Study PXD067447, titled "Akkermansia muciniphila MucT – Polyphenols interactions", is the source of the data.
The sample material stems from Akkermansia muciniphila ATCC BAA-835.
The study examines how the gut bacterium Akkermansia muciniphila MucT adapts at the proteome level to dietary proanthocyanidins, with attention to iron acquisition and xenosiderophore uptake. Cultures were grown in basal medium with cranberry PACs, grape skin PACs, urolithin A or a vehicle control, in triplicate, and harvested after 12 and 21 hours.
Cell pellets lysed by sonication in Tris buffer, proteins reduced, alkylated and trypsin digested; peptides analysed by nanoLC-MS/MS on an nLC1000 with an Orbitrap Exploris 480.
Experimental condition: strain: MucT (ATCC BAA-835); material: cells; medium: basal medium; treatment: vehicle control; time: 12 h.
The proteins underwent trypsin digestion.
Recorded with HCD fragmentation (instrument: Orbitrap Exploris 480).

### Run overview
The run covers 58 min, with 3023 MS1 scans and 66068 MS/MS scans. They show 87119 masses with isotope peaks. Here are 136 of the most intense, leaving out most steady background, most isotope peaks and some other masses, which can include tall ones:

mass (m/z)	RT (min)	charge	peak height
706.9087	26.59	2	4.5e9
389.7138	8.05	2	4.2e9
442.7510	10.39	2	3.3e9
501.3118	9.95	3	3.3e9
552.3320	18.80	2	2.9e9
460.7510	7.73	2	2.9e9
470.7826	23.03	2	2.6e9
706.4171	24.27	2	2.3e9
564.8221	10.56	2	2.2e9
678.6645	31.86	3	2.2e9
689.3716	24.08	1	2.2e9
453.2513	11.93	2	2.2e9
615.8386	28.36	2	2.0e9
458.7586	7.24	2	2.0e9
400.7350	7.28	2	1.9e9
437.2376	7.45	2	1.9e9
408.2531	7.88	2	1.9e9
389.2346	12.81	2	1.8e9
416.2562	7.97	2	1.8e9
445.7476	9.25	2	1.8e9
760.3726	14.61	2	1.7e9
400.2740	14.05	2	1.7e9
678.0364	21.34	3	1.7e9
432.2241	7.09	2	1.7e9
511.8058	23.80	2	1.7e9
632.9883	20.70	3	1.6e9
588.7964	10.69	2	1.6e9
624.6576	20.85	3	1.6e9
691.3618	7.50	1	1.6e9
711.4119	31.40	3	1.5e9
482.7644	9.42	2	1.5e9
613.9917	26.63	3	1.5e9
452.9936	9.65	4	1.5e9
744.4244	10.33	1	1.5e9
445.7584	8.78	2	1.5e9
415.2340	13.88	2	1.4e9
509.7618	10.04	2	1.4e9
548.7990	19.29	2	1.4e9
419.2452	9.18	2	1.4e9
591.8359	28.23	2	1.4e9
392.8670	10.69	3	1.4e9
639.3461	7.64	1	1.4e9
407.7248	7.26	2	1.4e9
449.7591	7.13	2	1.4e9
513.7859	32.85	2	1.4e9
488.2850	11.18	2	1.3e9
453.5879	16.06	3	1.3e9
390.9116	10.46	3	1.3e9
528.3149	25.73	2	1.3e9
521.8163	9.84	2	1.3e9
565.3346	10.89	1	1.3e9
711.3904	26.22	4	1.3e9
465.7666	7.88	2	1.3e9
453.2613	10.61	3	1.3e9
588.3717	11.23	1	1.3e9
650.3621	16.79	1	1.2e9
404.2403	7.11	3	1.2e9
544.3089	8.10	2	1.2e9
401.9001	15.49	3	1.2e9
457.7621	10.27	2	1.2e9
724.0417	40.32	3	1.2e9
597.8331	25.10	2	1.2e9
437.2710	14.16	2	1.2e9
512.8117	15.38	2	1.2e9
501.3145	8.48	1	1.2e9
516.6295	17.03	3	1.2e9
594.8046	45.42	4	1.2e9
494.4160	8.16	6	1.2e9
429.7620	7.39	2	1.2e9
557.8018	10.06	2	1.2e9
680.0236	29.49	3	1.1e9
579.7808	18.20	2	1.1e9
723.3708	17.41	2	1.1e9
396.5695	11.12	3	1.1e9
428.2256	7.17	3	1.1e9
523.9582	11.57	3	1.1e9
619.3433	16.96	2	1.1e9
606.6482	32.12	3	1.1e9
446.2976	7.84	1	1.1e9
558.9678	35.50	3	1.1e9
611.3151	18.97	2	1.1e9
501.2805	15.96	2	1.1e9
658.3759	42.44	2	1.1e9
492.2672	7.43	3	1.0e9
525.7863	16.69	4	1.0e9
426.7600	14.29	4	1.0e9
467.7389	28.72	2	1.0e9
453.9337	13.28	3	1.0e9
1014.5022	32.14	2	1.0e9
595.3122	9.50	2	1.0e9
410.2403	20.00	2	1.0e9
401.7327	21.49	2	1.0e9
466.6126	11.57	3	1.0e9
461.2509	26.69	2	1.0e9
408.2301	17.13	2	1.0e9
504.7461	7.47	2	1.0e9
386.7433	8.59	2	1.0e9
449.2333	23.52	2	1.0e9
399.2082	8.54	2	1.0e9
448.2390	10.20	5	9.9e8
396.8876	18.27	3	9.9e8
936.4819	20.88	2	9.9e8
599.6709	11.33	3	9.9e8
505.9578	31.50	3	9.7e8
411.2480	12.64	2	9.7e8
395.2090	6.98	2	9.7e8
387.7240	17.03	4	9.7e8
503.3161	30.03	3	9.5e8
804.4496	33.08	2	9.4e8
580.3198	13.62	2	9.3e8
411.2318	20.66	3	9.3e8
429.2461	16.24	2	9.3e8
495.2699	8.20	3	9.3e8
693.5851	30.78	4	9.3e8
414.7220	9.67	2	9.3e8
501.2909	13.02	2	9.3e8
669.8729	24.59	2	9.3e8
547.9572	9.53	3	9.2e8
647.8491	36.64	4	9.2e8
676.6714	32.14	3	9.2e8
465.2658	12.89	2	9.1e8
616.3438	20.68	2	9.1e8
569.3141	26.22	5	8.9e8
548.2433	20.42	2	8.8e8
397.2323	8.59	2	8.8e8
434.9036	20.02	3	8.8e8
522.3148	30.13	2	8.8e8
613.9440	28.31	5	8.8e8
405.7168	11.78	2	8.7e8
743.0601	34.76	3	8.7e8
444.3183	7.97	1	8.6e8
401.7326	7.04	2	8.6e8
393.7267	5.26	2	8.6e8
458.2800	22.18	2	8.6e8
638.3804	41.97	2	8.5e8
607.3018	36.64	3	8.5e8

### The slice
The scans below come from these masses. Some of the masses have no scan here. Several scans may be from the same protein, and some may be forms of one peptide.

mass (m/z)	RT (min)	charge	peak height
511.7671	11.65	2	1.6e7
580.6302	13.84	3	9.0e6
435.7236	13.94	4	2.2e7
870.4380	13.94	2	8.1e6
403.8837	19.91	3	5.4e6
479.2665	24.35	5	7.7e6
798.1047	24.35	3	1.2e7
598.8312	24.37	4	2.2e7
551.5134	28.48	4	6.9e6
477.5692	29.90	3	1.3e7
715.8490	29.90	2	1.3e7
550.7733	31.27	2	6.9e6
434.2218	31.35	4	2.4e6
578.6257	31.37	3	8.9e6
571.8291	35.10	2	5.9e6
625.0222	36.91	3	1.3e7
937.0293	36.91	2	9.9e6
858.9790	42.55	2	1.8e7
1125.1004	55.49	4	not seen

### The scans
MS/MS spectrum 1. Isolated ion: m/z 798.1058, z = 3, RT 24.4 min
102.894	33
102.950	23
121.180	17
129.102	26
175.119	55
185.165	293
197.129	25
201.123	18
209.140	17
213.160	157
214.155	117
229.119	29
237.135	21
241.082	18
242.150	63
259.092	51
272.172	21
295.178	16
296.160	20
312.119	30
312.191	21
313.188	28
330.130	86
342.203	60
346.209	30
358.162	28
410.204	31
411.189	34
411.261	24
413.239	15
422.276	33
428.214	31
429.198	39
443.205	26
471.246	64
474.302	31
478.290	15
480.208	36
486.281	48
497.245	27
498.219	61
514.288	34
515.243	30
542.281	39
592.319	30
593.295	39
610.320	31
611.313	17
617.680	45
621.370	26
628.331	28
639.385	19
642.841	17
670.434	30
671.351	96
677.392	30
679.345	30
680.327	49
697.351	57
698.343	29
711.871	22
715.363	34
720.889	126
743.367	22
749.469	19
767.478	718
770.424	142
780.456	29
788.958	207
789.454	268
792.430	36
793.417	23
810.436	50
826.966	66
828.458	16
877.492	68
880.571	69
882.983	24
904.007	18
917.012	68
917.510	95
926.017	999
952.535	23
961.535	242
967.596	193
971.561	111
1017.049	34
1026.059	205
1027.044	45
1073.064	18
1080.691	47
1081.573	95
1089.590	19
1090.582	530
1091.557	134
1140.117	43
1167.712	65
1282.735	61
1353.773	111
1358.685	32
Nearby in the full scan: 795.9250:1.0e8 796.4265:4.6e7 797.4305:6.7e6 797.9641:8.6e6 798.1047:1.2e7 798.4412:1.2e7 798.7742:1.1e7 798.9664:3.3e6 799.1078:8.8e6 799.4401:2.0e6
Ranking:
#1 LVEEAPTLVVGTPDHVKEFRR (0.99)
Assigned peaks: 175.12 is y1, 185.17 is a2, 201.12 is int VE-CO, 209.14 is int HV-CO, 213.16 is b2, 229.12 is int VE, 237.14 is int HV, 241.08 is int EE-H2O, 259.09 is int EE, 312.12 is int EEA-H2O, 312.19 is int PTL, 330.13 is int EEA, 342.20 is b3, 358.16 is int VEE, 411.26 is int PTLV, 429.20 is int VEEA, 471.25 is b4, 478.29 is y3, 486.28 is y7^2, 514.29 is a5, 542.28 is b5, 592.32 is y9^2, 642.84 is y10^2, 671.35 is y11^2, 720.89 is y12^2, 770.42 is y13^2, 792.43 is parent-NH3^3, 826.97 is y14^2, 877.49 is y15^2, 917.01 is y16-H2O^2, 917.51 is y16-NH3^2, 926.02 is y16^2, 952.54 is b9, 961.54 is y17^2, 971.56 is y7, 1017.05 is y18-H2O^2, 1026.06 is y18^2, 1081.57 is y19-H2O^2, 1090.58 is y19^2, 1140.12 is y20^2
Another precursor seems to contribute: QIADSLSIPPVKAGAK (2+), giving 242.15 is b2, 313.19 is b3, 346.21 is y4, 428.21 is b4, 474.30 is y5, 515.24 is b5, 628.33 is b6, 715.36 is b7, 767.48 is y8, 967.60 is y10, 1167.71 is y12, 1282.74 is y13, 1353.77 is y14

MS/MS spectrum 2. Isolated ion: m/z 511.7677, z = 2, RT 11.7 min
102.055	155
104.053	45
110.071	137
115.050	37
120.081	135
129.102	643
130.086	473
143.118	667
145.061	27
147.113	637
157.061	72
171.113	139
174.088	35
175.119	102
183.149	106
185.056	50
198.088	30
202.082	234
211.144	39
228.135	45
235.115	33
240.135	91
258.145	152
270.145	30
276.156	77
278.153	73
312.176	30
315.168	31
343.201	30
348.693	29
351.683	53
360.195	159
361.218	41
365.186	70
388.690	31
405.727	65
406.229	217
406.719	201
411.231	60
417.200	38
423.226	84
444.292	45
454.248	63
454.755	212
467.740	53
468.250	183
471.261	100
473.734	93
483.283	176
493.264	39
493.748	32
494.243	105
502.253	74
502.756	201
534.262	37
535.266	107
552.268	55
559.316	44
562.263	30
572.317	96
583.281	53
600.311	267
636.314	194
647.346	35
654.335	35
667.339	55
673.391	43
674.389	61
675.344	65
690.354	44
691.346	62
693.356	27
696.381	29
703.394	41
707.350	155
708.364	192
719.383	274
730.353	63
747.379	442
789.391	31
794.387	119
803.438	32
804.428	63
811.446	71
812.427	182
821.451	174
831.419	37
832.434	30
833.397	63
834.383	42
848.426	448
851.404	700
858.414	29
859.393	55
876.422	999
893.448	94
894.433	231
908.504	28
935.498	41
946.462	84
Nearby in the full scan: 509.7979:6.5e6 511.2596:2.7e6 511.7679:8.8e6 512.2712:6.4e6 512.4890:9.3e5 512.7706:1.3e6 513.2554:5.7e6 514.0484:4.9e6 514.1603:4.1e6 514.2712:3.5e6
Ranking:
#1 SNIREFEK (0.99)
Assigned peaks: 102.06 is immonium E, 120.08 is immonium F, 129.10 is y1-H2O, 130.09 is y1-NH3, 147.11 is y1, 174.09 is a2, 185.06 is b2-NH3, 202.08 is b2, 228.14 is int NI, 258.15 is y2-H2O, 276.16 is y2, 315.17 is b3, 365.19 is b6-H2O^2, 411.23 is y6^2, 423.23 is y3, 454.25 is b4-NH3, 468.25 is y7^2, 471.26 is b4, 502.76 is parent-H2O^2, 534.26 is y4-H2O, 552.27 is y4, 562.26 is int REFE, 572.32 is a5, 583.28 is b5-NH3, 600.31 is b5, 690.35 is y5-H2O, 691.35 is y5-NH3, 708.36 is y5, 719.38 is a6, 730.35 is b6-NH3, 747.38 is b6, 803.44 is y6-H2O, 804.43 is y6-NH3, 821.45 is y6, 848.43 is a7, 858.41 is b7-H2O, 859.39 is b7-NH3, 876.42 is b7, 935.50 is y7

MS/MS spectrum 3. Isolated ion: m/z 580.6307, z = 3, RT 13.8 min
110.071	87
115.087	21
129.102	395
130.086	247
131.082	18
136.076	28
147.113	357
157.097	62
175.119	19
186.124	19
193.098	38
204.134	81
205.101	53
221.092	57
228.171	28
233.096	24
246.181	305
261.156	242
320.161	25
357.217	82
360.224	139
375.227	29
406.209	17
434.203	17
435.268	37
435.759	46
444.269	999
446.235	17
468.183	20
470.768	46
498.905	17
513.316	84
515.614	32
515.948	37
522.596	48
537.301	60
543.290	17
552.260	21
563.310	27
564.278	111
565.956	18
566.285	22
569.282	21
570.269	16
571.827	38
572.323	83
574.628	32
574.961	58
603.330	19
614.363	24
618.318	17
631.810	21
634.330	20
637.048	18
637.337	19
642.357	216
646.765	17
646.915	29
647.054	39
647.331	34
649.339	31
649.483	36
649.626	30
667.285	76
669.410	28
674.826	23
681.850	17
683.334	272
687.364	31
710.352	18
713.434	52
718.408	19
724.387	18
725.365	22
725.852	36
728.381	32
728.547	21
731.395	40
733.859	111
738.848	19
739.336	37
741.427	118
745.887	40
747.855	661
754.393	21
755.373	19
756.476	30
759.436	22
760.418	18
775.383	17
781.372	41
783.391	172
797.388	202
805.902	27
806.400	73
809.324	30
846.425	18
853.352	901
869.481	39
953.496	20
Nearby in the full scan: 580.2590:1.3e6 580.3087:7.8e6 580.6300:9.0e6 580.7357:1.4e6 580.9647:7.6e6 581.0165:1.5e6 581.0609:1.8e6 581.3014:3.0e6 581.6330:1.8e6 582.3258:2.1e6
Ranking:
#1 TMYRDADKRLDEVK (0.99)
Assigned peaks: 129.10 is y1-H2O, 130.09 is y1-NH3, 136.08 is immonium Y, 147.11 is y1, 205.10 is a2, 228.17 is y2-H2O, 233.10 is b2, 246.18 is y2, 357.22 is y3-H2O, 375.23 is y3, 435.27 is y7-H2O^2, 435.76 is y7-NH3^2, 444.27 is y7^2, 513.32 is int DKRL, 537.30 is y9^2, 552.26 is b4, 569.28 is b9^2, 574.63 is parent-H2O^3, 574.96 is parent-H2O^3 iso1, 603.33 is y5, 667.29 is b5, 674.83 is b11-NH3^2, 683.33 is b11^2, 738.85 is b12-H2O^2, 739.34 is b12-NH3^2, 741.43 is y6-H2O, 745.89 is y12-NH3^2, 747.86 is b12^2, 754.39 is y12^2, 759.44 is y6, 797.39 is b13^2, 853.35 is b7

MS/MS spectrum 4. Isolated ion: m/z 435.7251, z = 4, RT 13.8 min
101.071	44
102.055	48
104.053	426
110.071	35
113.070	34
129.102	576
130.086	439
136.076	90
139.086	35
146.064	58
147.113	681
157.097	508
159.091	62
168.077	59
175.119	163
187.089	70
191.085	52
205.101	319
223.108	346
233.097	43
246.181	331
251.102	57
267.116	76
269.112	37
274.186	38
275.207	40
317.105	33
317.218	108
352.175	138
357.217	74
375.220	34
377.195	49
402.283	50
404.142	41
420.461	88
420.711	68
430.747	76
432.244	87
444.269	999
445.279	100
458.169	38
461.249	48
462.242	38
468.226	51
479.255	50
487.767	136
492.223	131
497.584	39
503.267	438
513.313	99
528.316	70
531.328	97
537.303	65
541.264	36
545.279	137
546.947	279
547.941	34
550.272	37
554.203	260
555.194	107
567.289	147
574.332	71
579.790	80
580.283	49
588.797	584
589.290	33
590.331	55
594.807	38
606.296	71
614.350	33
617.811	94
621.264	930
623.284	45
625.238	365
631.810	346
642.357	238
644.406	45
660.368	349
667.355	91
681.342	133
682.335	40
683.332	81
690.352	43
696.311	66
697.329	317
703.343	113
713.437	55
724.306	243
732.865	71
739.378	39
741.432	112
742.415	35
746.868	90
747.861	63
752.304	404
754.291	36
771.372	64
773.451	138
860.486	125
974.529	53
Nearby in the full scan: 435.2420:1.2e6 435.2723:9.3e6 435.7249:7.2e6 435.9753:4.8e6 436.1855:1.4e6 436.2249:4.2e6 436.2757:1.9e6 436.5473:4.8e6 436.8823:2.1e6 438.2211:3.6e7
The same neutral mass as scan 3, at another charge and at about the same time. Recurring here: scan 3's b2, b11^2, b12^2, y1, y2, y3, y7^2 and y9^2.
Ranking:
#1 TMYRDADKRLDEVK (0.99)
Assigned peaks: 102.06 is immonium E, 104.05 is immonium M, 129.10 is y1-H2O, 130.09 is y1-NH3, 136.08 is immonium Y, 147.11 is y1, 205.10 is a2, 233.10 is b2, 246.18 is y2, 357.22 is y3-H2O, 375.22 is y3, 444.27 is y7^2, 503.27 is y12^3, 513.31 is int DKRL, 537.30 is y9^2, 546.95 is y13^3, 683.33 is b11^2, 741.43 is y6-H2O, 742.42 is y6-NH3, 747.86 is b12^2
Another precursor seems to contribute: MSDNSIEEKVR (3+), giving 175.12 is y1, 274.19 is y2, 402.28 is y3, 531.33 is y4, 660.37 is y5, 773.45 is y6, 860.49 is y7, 974.53 is y8

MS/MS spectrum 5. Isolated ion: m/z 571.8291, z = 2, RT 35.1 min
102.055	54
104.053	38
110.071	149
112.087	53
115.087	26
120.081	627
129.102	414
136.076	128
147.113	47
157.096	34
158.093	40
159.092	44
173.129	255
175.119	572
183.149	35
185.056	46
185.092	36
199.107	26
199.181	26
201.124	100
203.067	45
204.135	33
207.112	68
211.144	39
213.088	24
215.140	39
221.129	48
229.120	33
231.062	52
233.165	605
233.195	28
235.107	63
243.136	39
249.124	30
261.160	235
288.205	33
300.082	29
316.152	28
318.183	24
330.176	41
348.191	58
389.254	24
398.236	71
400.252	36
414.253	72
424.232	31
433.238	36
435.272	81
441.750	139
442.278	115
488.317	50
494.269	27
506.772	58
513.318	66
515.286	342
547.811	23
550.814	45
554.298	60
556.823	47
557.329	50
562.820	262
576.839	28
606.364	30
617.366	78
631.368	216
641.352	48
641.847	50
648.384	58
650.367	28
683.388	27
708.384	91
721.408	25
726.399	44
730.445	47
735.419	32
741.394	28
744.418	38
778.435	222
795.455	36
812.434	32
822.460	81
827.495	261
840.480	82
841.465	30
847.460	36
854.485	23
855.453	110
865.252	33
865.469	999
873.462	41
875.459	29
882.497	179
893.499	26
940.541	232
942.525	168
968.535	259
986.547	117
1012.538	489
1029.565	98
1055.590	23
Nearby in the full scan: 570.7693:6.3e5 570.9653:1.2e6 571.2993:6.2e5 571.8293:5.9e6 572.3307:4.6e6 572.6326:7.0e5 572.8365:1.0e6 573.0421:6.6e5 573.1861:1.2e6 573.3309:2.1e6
Ranking:
#1 IFSFGRFLR (0.99)
Assigned peaks: 112.09 is immonium R-NH3, 120.08 is immonium F, 158.09 is y1-NH3, 175.12 is y1, 207.11 is int FS-CO, 233.17 is a2, 235.11 is int FS, 261.16 is b2, 288.21 is y2, 348.19 is b3, 398.24 is y6^2, 433.24 is y7-NH3^2, 435.27 is y3, 441.75 is y7^2, 506.77 is y8-NH3^2, 515.29 is y8^2, 562.82 is parent-H2O^2, 631.37 is y5-NH3, 708.38 is b6, 778.44 is y6-NH3, 855.45 is b7, 865.47 is y7-NH3, 882.50 is y7, 940.54 is a8, 968.54 is b8, 1012.54 is y8-NH3, 1029.57 is y8

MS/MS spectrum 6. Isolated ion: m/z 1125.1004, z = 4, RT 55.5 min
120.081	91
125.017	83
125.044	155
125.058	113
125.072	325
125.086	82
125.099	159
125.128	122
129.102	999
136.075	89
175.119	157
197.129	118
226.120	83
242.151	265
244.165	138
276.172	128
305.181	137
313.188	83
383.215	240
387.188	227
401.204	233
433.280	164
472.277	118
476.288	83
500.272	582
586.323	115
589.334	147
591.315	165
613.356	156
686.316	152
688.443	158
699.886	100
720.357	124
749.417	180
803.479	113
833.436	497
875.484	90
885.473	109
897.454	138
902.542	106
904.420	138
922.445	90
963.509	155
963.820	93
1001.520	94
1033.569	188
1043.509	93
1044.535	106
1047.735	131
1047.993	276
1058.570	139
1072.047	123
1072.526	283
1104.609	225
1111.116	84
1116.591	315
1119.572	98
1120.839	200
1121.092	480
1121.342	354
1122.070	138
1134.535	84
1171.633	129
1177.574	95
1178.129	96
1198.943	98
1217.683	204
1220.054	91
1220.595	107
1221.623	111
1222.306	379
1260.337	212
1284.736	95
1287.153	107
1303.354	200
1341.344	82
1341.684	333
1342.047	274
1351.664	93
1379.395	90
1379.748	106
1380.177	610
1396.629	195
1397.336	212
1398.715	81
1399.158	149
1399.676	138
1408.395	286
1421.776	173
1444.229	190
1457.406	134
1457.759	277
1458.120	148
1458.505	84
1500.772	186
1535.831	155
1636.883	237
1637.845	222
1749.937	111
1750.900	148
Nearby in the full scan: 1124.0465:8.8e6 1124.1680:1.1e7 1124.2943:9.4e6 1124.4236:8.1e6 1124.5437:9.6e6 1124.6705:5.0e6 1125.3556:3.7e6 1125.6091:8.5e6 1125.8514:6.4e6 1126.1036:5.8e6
Ranking:
#1 KFSIDELPQLINVLKGEMSLVGPRPLPVYETEAFTSDAHR (0.99)
Assigned peaks: 120.08 is immonium F, 136.08 is immonium Y, 175.12 is y1, 276.17 is b2, 383.22 is y3, 476.29 is b4, 586.32 is b10^2, 591.32 is b5, 686.32 is y6, 699.89 is b12^2, 720.36 is b6, 749.42 is b13^2, 833.44 is b7, 904.42 is y8, 1043.51 is y18^2, 1058.57 is b9, 1072.05 is y19^2, 1120.84 is parent-NH3^4, 1121.09 is parent-NH3^4 iso1, 1121.34 is parent-NH3^4 iso2, 1134.54 is y10, 1171.63 is b10, 1178.13 is y21^2, 1221.62 is y22^2, 1222.31 is b33^3, 1284.74 is b11, 1287.15 is y23^2, 1341.34 is y36^3, 1341.68 is y36^3 iso1, 1351.66 is y24^2, 1380.18 is y25^2, 1444.23 is y26^2, 1500.77 is y27^2
Another precursor seems to contribute: ITDAVITNGFLAMVDAAIKTGK (2+), giving 305.18 is y3, 401.20 is b4, 433.28 is y4, 500.27 is b5, 613.36 is b6, 885.47 is b9, 1033.57 is y10, 1104.61 is y11, 1421.78 is y14, 1535.83 is y15, 1636.88 is y16

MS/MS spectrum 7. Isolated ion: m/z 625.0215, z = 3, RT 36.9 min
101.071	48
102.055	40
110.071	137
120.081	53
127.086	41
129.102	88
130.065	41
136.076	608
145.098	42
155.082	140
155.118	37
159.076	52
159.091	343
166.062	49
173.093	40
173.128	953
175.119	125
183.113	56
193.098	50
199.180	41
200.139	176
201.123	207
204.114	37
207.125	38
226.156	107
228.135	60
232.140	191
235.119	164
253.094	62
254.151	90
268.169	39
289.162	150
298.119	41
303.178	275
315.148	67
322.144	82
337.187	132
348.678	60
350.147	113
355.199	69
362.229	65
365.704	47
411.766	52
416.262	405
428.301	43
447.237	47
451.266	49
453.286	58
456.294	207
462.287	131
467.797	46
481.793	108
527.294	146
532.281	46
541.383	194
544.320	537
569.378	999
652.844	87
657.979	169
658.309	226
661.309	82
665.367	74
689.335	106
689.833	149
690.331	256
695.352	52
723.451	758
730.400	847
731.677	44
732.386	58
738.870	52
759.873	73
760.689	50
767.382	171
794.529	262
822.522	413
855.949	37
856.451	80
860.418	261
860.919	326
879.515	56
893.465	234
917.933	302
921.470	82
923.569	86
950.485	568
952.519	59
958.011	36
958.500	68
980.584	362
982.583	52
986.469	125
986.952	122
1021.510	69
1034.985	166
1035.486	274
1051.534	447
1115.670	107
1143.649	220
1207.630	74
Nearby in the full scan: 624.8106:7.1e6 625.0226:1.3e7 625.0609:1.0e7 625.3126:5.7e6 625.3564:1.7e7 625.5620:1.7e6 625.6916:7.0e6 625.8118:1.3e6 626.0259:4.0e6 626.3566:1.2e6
Ranking:
#1 RLSVLPGVTGYWQIAGR (0.99)
Assigned peaks: 101.07 is immonium Q, 127.09 is b2-NH3^2, 136.08 is immonium Y, 155.08 is int PG, 159.08 is int TG, 159.09 is immonium W, 173.13 is int LS-CO, 175.12 is y1, 183.11 is int LS-H2O, 201.12 is int LS, 232.14 is y2, 254.15 is int PGV, 303.18 is y3, 315.15 is int WQ, 355.20 is int PGVT, 362.23 is b7^2, 365.70 is y6^2, 411.77 is b8^2, 416.26 is y4, 428.30 is a4, 447.24 is y7^2, 453.29 is b9-H2O^2, 456.29 is b4, 462.29 is b9^2, 481.79 is b10-H2O^2, 527.29 is y5-NH3, 541.38 is a5, 544.32 is y5, 569.38 is b5, 652.84 is y12^2, 665.37 is b12^2, 723.45 is b7, 730.40 is y6, 794.53 is a8, 822.52 is b8, 893.47 is y7, 923.57 is b9, 950.49 is y8, 980.58 is b10, 1051.53 is y9, 1143.65 is b11, 1207.63 is y11

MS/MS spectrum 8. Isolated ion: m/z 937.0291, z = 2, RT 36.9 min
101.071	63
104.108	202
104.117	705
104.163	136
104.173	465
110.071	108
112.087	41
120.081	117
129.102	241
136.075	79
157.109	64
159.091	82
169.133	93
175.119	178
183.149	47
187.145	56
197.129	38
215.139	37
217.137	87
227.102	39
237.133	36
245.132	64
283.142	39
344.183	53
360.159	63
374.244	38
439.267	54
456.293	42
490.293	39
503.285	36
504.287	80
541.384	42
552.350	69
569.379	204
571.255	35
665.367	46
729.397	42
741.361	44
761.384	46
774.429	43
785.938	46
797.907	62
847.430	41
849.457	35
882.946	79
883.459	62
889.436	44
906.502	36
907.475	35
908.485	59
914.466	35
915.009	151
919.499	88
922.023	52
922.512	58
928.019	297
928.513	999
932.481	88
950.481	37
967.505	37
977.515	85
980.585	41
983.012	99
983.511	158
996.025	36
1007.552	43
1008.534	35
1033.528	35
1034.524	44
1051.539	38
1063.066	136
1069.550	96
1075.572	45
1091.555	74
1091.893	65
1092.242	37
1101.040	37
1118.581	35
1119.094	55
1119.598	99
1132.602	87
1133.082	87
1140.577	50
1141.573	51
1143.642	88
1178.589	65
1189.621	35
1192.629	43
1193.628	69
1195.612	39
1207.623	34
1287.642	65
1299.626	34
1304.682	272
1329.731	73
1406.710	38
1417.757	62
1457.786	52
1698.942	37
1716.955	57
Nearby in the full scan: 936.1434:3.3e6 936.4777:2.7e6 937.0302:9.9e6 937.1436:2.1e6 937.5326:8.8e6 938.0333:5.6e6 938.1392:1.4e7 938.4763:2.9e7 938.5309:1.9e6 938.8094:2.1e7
The same neutral mass as scan 7, at another charge and at about the same time. Recurring here: scan 7's b5, b10, b11, b12^2, y1, y8, y9 and y11.
Ranking:
#1 RLSVLPGVTGYWQIAGR (0.99)
Assigned peaks: 101.07 is immonium Q, 112.09 is immonium R-NH3, 136.08 is immonium Y, 157.11 is y1-H2O, 159.09 is immonium W, 175.12 is y1, 439.27 is b4-NH3, 456.29 is b4, 541.38 is a5, 552.35 is b5-NH3, 569.38 is b5, 665.37 is b12^2, 729.40 is b13^2, 785.94 is b14^2, 928.02 is parent-H2O^2, 928.51 is parent-NH3^2, 950.48 is y8, 980.59 is b10, 1033.53 is y9-H2O, 1034.52 is y9-NH3, 1051.54 is y9, 1132.60 is y10-H2O, 1143.64 is b11, 1189.62 is y11-H2O, 1207.62 is y11, 1287.64 is y12-NH3, 1304.68 is y12, 1329.73 is b12, 1417.76 is y13, 1457.79 is b13, 1698.94 is b16, 1716.96 is y16

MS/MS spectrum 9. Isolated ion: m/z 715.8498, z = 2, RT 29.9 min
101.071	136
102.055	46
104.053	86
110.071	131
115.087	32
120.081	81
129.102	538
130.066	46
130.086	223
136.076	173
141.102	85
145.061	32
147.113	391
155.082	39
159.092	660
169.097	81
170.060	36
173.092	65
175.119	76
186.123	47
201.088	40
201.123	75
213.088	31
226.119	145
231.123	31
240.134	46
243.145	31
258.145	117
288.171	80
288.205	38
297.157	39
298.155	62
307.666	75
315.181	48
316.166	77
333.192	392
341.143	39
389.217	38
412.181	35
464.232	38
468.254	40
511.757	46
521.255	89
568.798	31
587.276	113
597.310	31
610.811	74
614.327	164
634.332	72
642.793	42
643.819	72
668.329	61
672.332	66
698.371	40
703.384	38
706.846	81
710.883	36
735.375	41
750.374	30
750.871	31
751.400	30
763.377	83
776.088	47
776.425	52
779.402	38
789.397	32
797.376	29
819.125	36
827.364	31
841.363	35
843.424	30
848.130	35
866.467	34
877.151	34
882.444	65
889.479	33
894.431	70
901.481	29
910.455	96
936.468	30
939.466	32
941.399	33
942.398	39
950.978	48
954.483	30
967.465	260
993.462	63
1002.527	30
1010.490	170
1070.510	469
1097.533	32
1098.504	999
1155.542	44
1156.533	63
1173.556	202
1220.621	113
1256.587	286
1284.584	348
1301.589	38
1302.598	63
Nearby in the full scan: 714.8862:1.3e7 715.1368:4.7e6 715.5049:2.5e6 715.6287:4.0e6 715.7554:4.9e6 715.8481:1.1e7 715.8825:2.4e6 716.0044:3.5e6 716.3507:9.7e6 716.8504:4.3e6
Ranking:
#1 SGLYGREFGMWK (0.99)
Assigned peaks: 102.06 is immonium E, 104.05 is immonium M, 120.08 is immonium F, 129.10 is y1-H2O, 130.09 is y1-NH3, 136.08 is immonium Y, 145.06 is b2, 147.11 is y1, 159.09 is immonium W, 240.13 is b3-H2O, 258.15 is b3, 315.18 is y2-H2O, 316.17 is y2-NH3, 333.19 is y2, 464.23 is y3, 521.26 is y4, 587.28 is y9^2, 634.33 is b6, 642.79 is b11^2, 643.82 is y10^2, 668.33 is y5, 672.33 is y11^2, 706.85 is parent-H2O^2, 735.38 is a7, 763.38 is b7, 939.47 is a9, 967.47 is b9, 993.46 is y8-NH3, 1010.49 is y8, 1070.51 is a10, 1098.50 is b10, 1155.54 is y9-H2O, 1156.53 is y9-NH3, 1173.56 is y9, 1256.59 is a11, 1284.58 is b11

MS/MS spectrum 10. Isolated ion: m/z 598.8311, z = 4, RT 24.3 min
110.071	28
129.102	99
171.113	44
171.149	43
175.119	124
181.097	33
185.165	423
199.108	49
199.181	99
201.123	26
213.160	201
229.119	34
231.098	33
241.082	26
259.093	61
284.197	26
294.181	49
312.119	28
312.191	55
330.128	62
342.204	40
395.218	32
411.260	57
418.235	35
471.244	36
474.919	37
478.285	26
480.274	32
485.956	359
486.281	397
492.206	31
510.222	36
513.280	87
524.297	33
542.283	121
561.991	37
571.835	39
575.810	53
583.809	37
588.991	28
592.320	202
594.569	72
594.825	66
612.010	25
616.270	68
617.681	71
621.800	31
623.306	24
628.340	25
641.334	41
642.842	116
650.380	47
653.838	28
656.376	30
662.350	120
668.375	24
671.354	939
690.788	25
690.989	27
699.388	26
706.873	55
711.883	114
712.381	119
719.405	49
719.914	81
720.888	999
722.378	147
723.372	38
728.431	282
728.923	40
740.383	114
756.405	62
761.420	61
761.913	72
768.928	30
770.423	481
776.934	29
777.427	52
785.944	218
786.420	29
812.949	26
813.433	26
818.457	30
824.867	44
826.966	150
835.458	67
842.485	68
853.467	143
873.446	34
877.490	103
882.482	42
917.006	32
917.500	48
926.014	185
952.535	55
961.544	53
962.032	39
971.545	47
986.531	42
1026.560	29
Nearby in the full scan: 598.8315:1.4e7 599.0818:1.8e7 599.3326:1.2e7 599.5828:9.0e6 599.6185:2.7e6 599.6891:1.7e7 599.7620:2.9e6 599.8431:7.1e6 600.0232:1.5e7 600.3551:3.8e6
The same neutral mass as scan 1, at another charge and at about the same time. The peaks in common include scan 1's y9^2, y10^2, y11^2, y12^2, y13^2, y14^2, y15^2 and y16^2.
Ranking:
#1 LVEEAPTLVVGTPDHVKEFRR (0.99)
Assigned peaks: 110.07 is immonium H, 171.11 is int PT-CO, 175.12 is y1, 181.10 is int PT-H2O, 185.17 is a2, 199.11 is int PT, 201.12 is int VE-CO, 213.16 is b2, 229.12 is int VE, 231.10 is int EE-CO, 241.08 is int EE-H2O, 259.09 is int EE, 294.18 is int PTL-H2O, 312.12 is int EEA-H2O, 312.19 is int PTL, 330.13 is int EEA, 342.20 is b3, 395.22 is y9^3, 411.26 is int PTLV, 471.24 is b4, 478.29 is y3, 486.28 is y7^2, 542.28 is b5, 583.81 is y9-NH3^2, 592.32 is y9^2, 594.57 is parent-NH3^4, 594.83 is parent-NH3^4 iso1, 617.68 is y16^3, 642.84 is y10^2, 662.35 is y11-H2O^2, 671.35 is y11^2, 711.88 is y12-H2O^2, 712.38 is y12-NH3^2, 720.89 is y12^2, 722.38 is b7-H2O, 740.38 is b7, 761.42 is y13-H2O^2, 761.91 is y13-NH3^2, 770.42 is y13^2, 818.46 is y14-NH3^2, 826.97 is y14^2, 835.46 is b8-H2O, 853.47 is b8, 877.49 is y15^2, 917.01 is y16-H2O^2, 917.50 is y16-NH3^2, 926.01 is y16^2, 952.54 is b9, 971.55 is y7

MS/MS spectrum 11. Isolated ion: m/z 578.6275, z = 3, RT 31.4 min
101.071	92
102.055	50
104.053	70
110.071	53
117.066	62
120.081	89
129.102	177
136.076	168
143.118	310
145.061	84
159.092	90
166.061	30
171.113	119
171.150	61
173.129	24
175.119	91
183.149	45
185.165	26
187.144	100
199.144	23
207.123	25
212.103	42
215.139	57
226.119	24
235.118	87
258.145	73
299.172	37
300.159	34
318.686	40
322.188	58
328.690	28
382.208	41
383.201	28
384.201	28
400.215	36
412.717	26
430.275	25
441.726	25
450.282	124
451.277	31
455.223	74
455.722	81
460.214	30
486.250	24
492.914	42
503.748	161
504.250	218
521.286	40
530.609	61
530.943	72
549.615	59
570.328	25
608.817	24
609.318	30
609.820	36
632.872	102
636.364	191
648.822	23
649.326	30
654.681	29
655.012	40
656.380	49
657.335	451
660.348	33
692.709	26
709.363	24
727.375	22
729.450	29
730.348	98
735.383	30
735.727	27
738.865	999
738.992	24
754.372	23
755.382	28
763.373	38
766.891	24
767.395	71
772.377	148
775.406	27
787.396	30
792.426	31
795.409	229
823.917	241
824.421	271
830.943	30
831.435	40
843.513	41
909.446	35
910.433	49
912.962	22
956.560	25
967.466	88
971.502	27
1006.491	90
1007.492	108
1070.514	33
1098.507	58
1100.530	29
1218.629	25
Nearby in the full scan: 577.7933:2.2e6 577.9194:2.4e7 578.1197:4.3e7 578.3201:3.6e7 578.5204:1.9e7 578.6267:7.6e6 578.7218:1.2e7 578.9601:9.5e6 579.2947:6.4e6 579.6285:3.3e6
Relative to scan 9, this peptide measures about 303.18 Da heavier. The peaks in common include scan 9's b2, b3, b7, b9 and b10. Moved by the same mass: scan 9's y1 to 450.28 (y3 here), y2 to 636.36 (y4 here), y3 to 767.40 (y5 here), y4 to 824.42 (y6 here), y5 to 971.50 (y7 here).
Ranking:
#1 SGLYGREFGMWKFR (0.99)
Assigned peaks: 102.06 is immonium E, 104.05 is immonium M, 117.07 is a2, 120.08 is immonium F, 136.08 is immonium Y, 143.12 is int GL-CO, 145.06 is b2, 159.09 is immonium W, 171.11 is int GL, 175.12 is y1, 258.15 is b3, 318.69 is y4^2, 322.19 is y2, 384.20 is y5^2, 412.72 is y6^2, 450.28 is y3, 455.72 is b8^2, 460.21 is b5-H2O, 486.25 is y7^2, 492.91 is y11^3, 530.61 is y12^3, 530.94 is y12^3 iso1, 549.62 is y13^3, 636.36 is y4, 648.82 is y10-NH3^2, 649.33 is y10-NH3^2 iso1, 657.34 is y10^2, 730.35 is y11-NH3^2, 735.38 is a7, 738.87 is y11^2, 763.37 is b7, 767.40 is y5, 795.41 is y12^2, 823.92 is y13^2, 824.42 is y6, 910.43 is b8, 967.47 is b9, 971.50 is y7, 1070.51 is a10, 1098.51 is b10, 1100.53 is y8

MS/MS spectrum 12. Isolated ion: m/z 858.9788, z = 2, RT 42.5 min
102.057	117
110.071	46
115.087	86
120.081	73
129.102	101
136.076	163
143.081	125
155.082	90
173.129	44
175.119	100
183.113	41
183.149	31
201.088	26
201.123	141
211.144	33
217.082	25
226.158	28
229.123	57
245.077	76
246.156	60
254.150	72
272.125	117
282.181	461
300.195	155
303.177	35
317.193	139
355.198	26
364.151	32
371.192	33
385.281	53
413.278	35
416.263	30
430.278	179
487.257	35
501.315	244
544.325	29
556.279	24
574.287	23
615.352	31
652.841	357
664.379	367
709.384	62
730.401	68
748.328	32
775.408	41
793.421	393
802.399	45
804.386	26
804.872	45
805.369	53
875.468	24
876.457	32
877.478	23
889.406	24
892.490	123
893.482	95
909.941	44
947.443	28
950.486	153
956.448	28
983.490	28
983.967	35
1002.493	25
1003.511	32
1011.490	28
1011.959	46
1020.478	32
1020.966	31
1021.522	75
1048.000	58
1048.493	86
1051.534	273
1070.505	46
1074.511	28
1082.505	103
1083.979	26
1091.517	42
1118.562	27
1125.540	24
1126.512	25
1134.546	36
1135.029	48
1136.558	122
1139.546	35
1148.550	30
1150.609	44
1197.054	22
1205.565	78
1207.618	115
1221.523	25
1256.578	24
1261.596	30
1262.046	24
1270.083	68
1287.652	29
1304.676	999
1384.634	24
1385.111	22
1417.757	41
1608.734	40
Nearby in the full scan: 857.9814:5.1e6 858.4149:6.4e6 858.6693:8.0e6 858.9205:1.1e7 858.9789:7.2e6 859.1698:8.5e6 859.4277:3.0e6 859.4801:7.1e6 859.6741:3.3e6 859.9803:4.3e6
Against scan 7, this peptide measures about 156.10 Da lighter. Shared peaks include that scan's y3, y4, y5, y6, y8, y9, y11 and y12^2. Moved by the same mass: that scan's b4 to 300.20 (b3 here), b5 to 413.28 (b4 here).
Ranking:
#1 LSVLPGVTGYWQIAGR (0.99)
Assigned peaks: 136.08 is immonium Y, 155.08 is int PG, 173.13 is a2, 175.12 is y1, 183.11 is b2-H2O, 183.15 is int LP-CO, 201.12 is b2, 211.14 is int LP, 254.15 is int PGV, 282.18 is b3-H2O, 300.20 is b3, 303.18 is y3, 355.20 is int PGVT, 385.28 is a4, 413.28 is b4, 416.26 is y4, 544.33 is y5, 652.84 is y12^2, 709.38 is y13^2, 730.40 is y6, 793.42 is y15-H2O^2, 950.49 is y8, 1051.53 is y9, 1150.61 is y10, 1207.62 is y11, 1287.65 is y12-NH3, 1304.68 is y12, 1417.76 is y13
Another precursor seems to contribute: AAEVQNNQDNHHHLPLFESIDEVEYAIAAR (4+), giving 143.08 is b2, 246.16 is y2, 272.13 is b3, 317.19 is y3, 371.19 is b4, 430.28 is y4, 501.32 is y5, 664.38 is y6, 892.49 is y8, 1136.56 is y10, 1221.52 is b11, 1608.73 is b14

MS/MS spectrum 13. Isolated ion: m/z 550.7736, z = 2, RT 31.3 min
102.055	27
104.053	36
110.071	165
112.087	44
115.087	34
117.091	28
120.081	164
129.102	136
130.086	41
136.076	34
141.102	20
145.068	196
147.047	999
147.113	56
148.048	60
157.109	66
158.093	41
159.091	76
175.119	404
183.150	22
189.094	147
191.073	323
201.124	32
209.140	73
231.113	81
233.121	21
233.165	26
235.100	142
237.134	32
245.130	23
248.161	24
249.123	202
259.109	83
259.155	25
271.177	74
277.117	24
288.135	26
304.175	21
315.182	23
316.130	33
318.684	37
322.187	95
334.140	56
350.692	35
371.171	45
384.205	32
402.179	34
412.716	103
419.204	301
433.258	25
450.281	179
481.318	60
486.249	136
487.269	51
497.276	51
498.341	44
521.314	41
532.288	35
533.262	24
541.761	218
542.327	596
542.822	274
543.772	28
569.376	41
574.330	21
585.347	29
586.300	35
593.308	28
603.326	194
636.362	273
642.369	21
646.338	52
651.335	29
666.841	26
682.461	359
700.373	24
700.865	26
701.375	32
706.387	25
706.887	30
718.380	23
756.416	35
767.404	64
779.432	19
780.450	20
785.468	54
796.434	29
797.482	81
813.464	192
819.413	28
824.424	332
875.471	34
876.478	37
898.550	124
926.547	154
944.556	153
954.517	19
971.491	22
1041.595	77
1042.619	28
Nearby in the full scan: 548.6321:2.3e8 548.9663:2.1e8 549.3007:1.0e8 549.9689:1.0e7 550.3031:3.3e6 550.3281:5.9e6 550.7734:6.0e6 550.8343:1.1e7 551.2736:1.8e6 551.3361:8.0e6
Compared with scan 11, the neutral mass is about 633.33 Da lighter. The peaks in common include that scan's y4, y4^2, y5, y5^2, y6, y6^2, y7 and y7^2. Moved by the same mass: scan 11's b9 to 334.14 (b3 here).
Ranking:
#1 EFGMWKFR (0.99)
Assigned peaks: 102.06 is a1, 104.05 is immonium M, 112.09 is immonium R-NH3, 120.08 is immonium F, 157.11 is y1-H2O, 158.09 is y1-NH3, 159.09 is immonium W, 175.12 is y1, 249.12 is a2, 259.11 is b2-H2O, 277.12 is b2, 304.18 is y2-H2O, 316.13 is b3-H2O, 318.68 is y4^2, 322.19 is y2, 334.14 is b3, 384.21 is y5^2, 412.72 is y6^2, 433.26 is y3-NH3, 450.28 is y3, 486.25 is y7^2, 541.76 is parent-H2O^2, 636.36 is y4, 767.40 is y5, 824.42 is y6, 971.49 is y7

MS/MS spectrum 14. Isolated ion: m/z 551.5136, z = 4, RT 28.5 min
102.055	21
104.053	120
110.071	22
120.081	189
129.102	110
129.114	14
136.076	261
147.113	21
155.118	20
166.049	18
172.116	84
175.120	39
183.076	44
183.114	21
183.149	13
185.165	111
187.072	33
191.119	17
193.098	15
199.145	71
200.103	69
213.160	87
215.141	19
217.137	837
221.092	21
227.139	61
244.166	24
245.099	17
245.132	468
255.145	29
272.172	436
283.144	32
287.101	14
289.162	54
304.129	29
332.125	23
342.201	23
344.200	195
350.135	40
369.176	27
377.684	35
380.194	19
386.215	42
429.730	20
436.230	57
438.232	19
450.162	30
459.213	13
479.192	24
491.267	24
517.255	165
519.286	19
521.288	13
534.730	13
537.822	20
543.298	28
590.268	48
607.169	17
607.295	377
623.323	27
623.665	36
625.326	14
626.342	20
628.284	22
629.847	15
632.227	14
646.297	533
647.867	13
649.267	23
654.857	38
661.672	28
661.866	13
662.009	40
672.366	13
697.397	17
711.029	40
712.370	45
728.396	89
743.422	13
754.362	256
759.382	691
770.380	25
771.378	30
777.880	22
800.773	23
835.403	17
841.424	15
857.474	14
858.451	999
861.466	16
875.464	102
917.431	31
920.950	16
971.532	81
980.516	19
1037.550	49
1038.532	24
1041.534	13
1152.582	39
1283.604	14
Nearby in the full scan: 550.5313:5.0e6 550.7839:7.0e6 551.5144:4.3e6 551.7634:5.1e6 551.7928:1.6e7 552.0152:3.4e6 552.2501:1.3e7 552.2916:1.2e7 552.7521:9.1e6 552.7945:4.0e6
Ranking:
#1 AQYGNDMDGPIFKLEHDPR (0.99)
Assigned peaks: 102.06 is immonium E, 104.05 is immonium M, 110.07 is immonium H, 120.08 is immonium F, 129.11 is immonium R, 136.08 is immonium Y, 175.12 is y1, 183.08 is b2-NH3, 200.10 is b2, 255.15 is y2-NH3, 272.17 is y2, 626.34 is y10^2, 632.23 is b6-NH3, 649.27 is b6, 654.86 is y11^2, 712.37 is y12^2, 777.88 is y13^2, 835.40 is y14^2, 920.95 is y16^2, 1041.53 is y8
Another precursor seems to contribute: MIVIEMNPR (2+), giving 245.13 is b2, 344.20 is b3, 386.22 is y3, 517.26 is y4, 646.30 is y5, 759.38 is y6, 858.45 is y7, 971.53 is y8

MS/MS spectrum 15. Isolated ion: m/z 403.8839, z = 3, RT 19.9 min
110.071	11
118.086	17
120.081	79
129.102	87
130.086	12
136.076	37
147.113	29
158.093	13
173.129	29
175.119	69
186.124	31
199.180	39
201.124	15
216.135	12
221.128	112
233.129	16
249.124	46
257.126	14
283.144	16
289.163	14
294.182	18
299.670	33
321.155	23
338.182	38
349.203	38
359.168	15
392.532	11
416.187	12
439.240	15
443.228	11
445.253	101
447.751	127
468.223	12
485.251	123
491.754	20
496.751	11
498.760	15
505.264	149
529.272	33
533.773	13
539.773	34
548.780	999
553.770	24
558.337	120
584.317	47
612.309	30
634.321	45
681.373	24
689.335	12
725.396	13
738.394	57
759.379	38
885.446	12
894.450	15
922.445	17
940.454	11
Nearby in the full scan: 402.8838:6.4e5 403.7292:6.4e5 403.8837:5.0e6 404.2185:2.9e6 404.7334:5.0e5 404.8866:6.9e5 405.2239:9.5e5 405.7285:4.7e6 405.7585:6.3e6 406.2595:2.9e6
Ranking:
#1 LSDRGPVFYR (0.99)
Assigned peaks: 120.08 is immonium F, 136.08 is immonium Y, 158.09 is y1-NH3, 173.13 is a2, 175.12 is y1, 201.12 is b2, 321.16 is y2-NH3, 338.18 is y2, 359.17 is int SDR, 416.19 is int SDRG, 439.24 is y7-NH3^2, 447.75 is y7^2, 468.22 is y3-NH3, 485.25 is y3, 496.75 is y8-NH3^2, 505.26 is y8^2, 529.27 is b5, 539.77 is y9-H2O^2, 548.78 is y9^2, 584.32 is y4, 681.37 is y5, 725.40 is b7, 738.39 is y6

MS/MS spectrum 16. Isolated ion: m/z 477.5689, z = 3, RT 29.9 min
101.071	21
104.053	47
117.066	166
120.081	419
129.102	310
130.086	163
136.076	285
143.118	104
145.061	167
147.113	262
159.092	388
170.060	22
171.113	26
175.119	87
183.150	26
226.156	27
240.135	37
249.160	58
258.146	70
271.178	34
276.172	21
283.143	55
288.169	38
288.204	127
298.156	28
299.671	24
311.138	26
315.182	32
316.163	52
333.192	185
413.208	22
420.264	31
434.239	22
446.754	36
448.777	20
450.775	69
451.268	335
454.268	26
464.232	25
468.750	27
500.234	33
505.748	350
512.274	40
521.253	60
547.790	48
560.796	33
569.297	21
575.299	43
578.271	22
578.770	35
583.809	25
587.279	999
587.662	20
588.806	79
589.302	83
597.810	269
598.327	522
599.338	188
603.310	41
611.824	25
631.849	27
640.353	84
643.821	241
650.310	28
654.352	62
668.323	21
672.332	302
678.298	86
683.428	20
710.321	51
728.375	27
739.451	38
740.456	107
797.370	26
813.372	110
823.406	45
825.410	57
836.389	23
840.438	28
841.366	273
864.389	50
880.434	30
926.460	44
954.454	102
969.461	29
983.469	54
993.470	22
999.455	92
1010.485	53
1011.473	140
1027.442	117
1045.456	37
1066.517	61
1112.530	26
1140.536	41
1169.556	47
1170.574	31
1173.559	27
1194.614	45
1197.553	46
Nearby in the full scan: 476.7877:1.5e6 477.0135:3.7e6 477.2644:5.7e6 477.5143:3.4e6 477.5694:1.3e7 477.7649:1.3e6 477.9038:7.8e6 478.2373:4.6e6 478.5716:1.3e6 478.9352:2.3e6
Same neutral mass as scan 9, in a different charge state and at about the same time. The peaks in common include that scan's y3, y4, y5, y8, y9, y9^2, y10^2 and y11^2.
Ranking:
#1 SGLYGREFGMWK (0.99)
Assigned peaks: 104.05 is immonium M, 117.07 is a2, 120.08 is immonium F, 129.10 is y1-H2O, 130.09 is y1-NH3, 136.08 is immonium Y, 143.12 is int GL-CO, 145.06 is b2, 147.11 is y1, 159.09 is immonium W, 171.11 is int GL, 240.14 is b3-H2O, 258.15 is b3, 315.18 is y2-H2O, 316.16 is y2-NH3, 333.19 is y2, 464.23 is y3, 505.75 is y8^2, 521.25 is y4, 578.27 is y9-H2O^2, 578.77 is y9-NH3^2, 587.28 is y9^2, 643.82 is y10^2, 668.32 is y5, 672.33 is y11^2, 797.37 is y6, 993.47 is y8-NH3, 1010.49 is y8, 1173.56 is y9

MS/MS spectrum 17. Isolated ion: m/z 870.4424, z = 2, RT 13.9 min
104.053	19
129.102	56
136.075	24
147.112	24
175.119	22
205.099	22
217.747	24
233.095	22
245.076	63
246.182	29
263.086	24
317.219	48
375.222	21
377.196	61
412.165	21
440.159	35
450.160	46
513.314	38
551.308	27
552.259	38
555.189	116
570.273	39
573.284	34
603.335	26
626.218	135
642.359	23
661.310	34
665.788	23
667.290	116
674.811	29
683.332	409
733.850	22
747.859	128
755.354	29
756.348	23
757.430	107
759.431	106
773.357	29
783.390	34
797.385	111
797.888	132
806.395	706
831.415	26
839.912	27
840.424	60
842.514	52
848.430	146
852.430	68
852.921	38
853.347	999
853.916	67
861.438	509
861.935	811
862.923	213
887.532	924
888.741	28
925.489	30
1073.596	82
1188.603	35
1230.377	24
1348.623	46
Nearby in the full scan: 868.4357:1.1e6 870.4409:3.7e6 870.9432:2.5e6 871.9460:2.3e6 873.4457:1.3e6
The same neutral mass as scan 3, in a different charge state and at about the same time. Recurring here: that scan's b11^2, b12^2, b13^2, y1, y2, y3, y5 and y6.
Ranking:
#1 TMYRDADKRLDEVK (0.99)
Assigned peaks: 104.05 is immonium M, 129.10 is y1-H2O, 136.08 is immonium Y, 147.11 is y1, 205.10 is a2, 233.10 is b2, 245.08 is int DE, 246.18 is y2, 375.22 is y3, 513.31 is int DKRL, 552.26 is b4, 603.34 is y5, 667.29 is b5, 674.81 is b11-NH3^2, 683.33 is b11^2, 747.86 is b12^2, 759.43 is y6, 797.39 is b13^2, 797.89 is b13^2 iso1, 853.35 is b7, 861.44 is parent-H2O^2, 861.94 is parent-NH3^2, 887.53 is y7, 1073.60 is y9, 1188.60 is y10, 1348.62 is b11-NH3

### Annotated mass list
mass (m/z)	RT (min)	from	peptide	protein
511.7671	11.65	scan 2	SNIREFEK	Exopolysaccharide biosynthesis polyprenyl glycosylphosphotransferase (B2UQR5)
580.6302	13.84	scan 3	TMYRDADKRLDEVK	Exopolysaccharide biosynthesis polyprenyl glycosylphosphotransferase (B2UQR5)
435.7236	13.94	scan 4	TMYRDADKRLDEVK	Exopolysaccharide biosynthesis polyprenyl glycosylphosphotransferase (B2UQR5)
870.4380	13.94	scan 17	TMYRDADKRLDEVK	Exopolysaccharide biosynthesis polyprenyl glycosylphosphotransferase (B2UQR5)
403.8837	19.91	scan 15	LSDRGPVFYR	Exopolysaccharide biosynthesis polyprenyl glycosylphosphotransferase (B2UQR5)
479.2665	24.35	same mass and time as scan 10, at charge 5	LVEEAPTLVVGTPDHVKEFRR	Exopolysaccharide biosynthesis polyprenyl glycosylphosphotransferase (B2UQR5)
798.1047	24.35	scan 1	LVEEAPTLVVGTPDHVKEFRR	Exopolysaccharide biosynthesis polyprenyl glycosylphosphotransferase (B2UQR5)
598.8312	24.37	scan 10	LVEEAPTLVVGTPDHVKEFRR	Exopolysaccharide biosynthesis polyprenyl glycosylphosphotransferase (B2UQR5)
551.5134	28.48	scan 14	AQYGNDMDGPIFKLEHDPR	Exopolysaccharide biosynthesis polyprenyl glycosylphosphotransferase (B2UQR5)
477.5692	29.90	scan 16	SGLYGREFGMWK	Exopolysaccharide biosynthesis polyprenyl glycosylphosphotransferase (B2UQR5)
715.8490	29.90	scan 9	SGLYGREFGMWK	Exopolysaccharide biosynthesis polyprenyl glycosylphosphotransferase (B2UQR5)
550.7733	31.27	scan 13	EFGMWKFR	Exopolysaccharide biosynthesis polyprenyl glycosylphosphotransferase (B2UQR5)
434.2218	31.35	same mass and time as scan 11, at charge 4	SGLYGREFGMWKFR	Exopolysaccharide biosynthesis polyprenyl glycosylphosphotransferase (B2UQR5)
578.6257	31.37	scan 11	SGLYGREFGMWKFR	Exopolysaccharide biosynthesis polyprenyl glycosylphosphotransferase (B2UQR5)
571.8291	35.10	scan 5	IFSFGRFLR	Exopolysaccharide biosynthesis polyprenyl glycosylphosphotransferase (B2UQR5)
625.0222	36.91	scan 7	RLSVLPGVTGYWQIAGR	Exopolysaccharide biosynthesis polyprenyl glycosylphosphotransferase (B2UQR5)
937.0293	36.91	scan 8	RLSVLPGVTGYWQIAGR	Exopolysaccharide biosynthesis polyprenyl glycosylphosphotransferase (B2UQR5)
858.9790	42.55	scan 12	LSVLPGVTGYWQIAGR	Exopolysaccharide biosynthesis polyprenyl glycosylphosphotransferase (B2UQR5)
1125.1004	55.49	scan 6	KFSIDELPQLINVLKGEMSLVGPRPLPVYETEAFTSDAHR	Exopolysaccharide biosynthesis polyprenyl glycosylphosphotransferase (B2UQR5)

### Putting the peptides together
- Scans 1, 2, 3, 4, 5, 6, 7, 8, 9, 10, 11, 12, 13, 14, 15, 16 and 17: 12 peptides of Exopolysaccharide biosynthesis polyprenyl glycosylphosphotransferase (Amuc_0968, B2UQR5). These scans cover residues 136-156, 289-298, 302-397 and 399-423 of its 458 residues.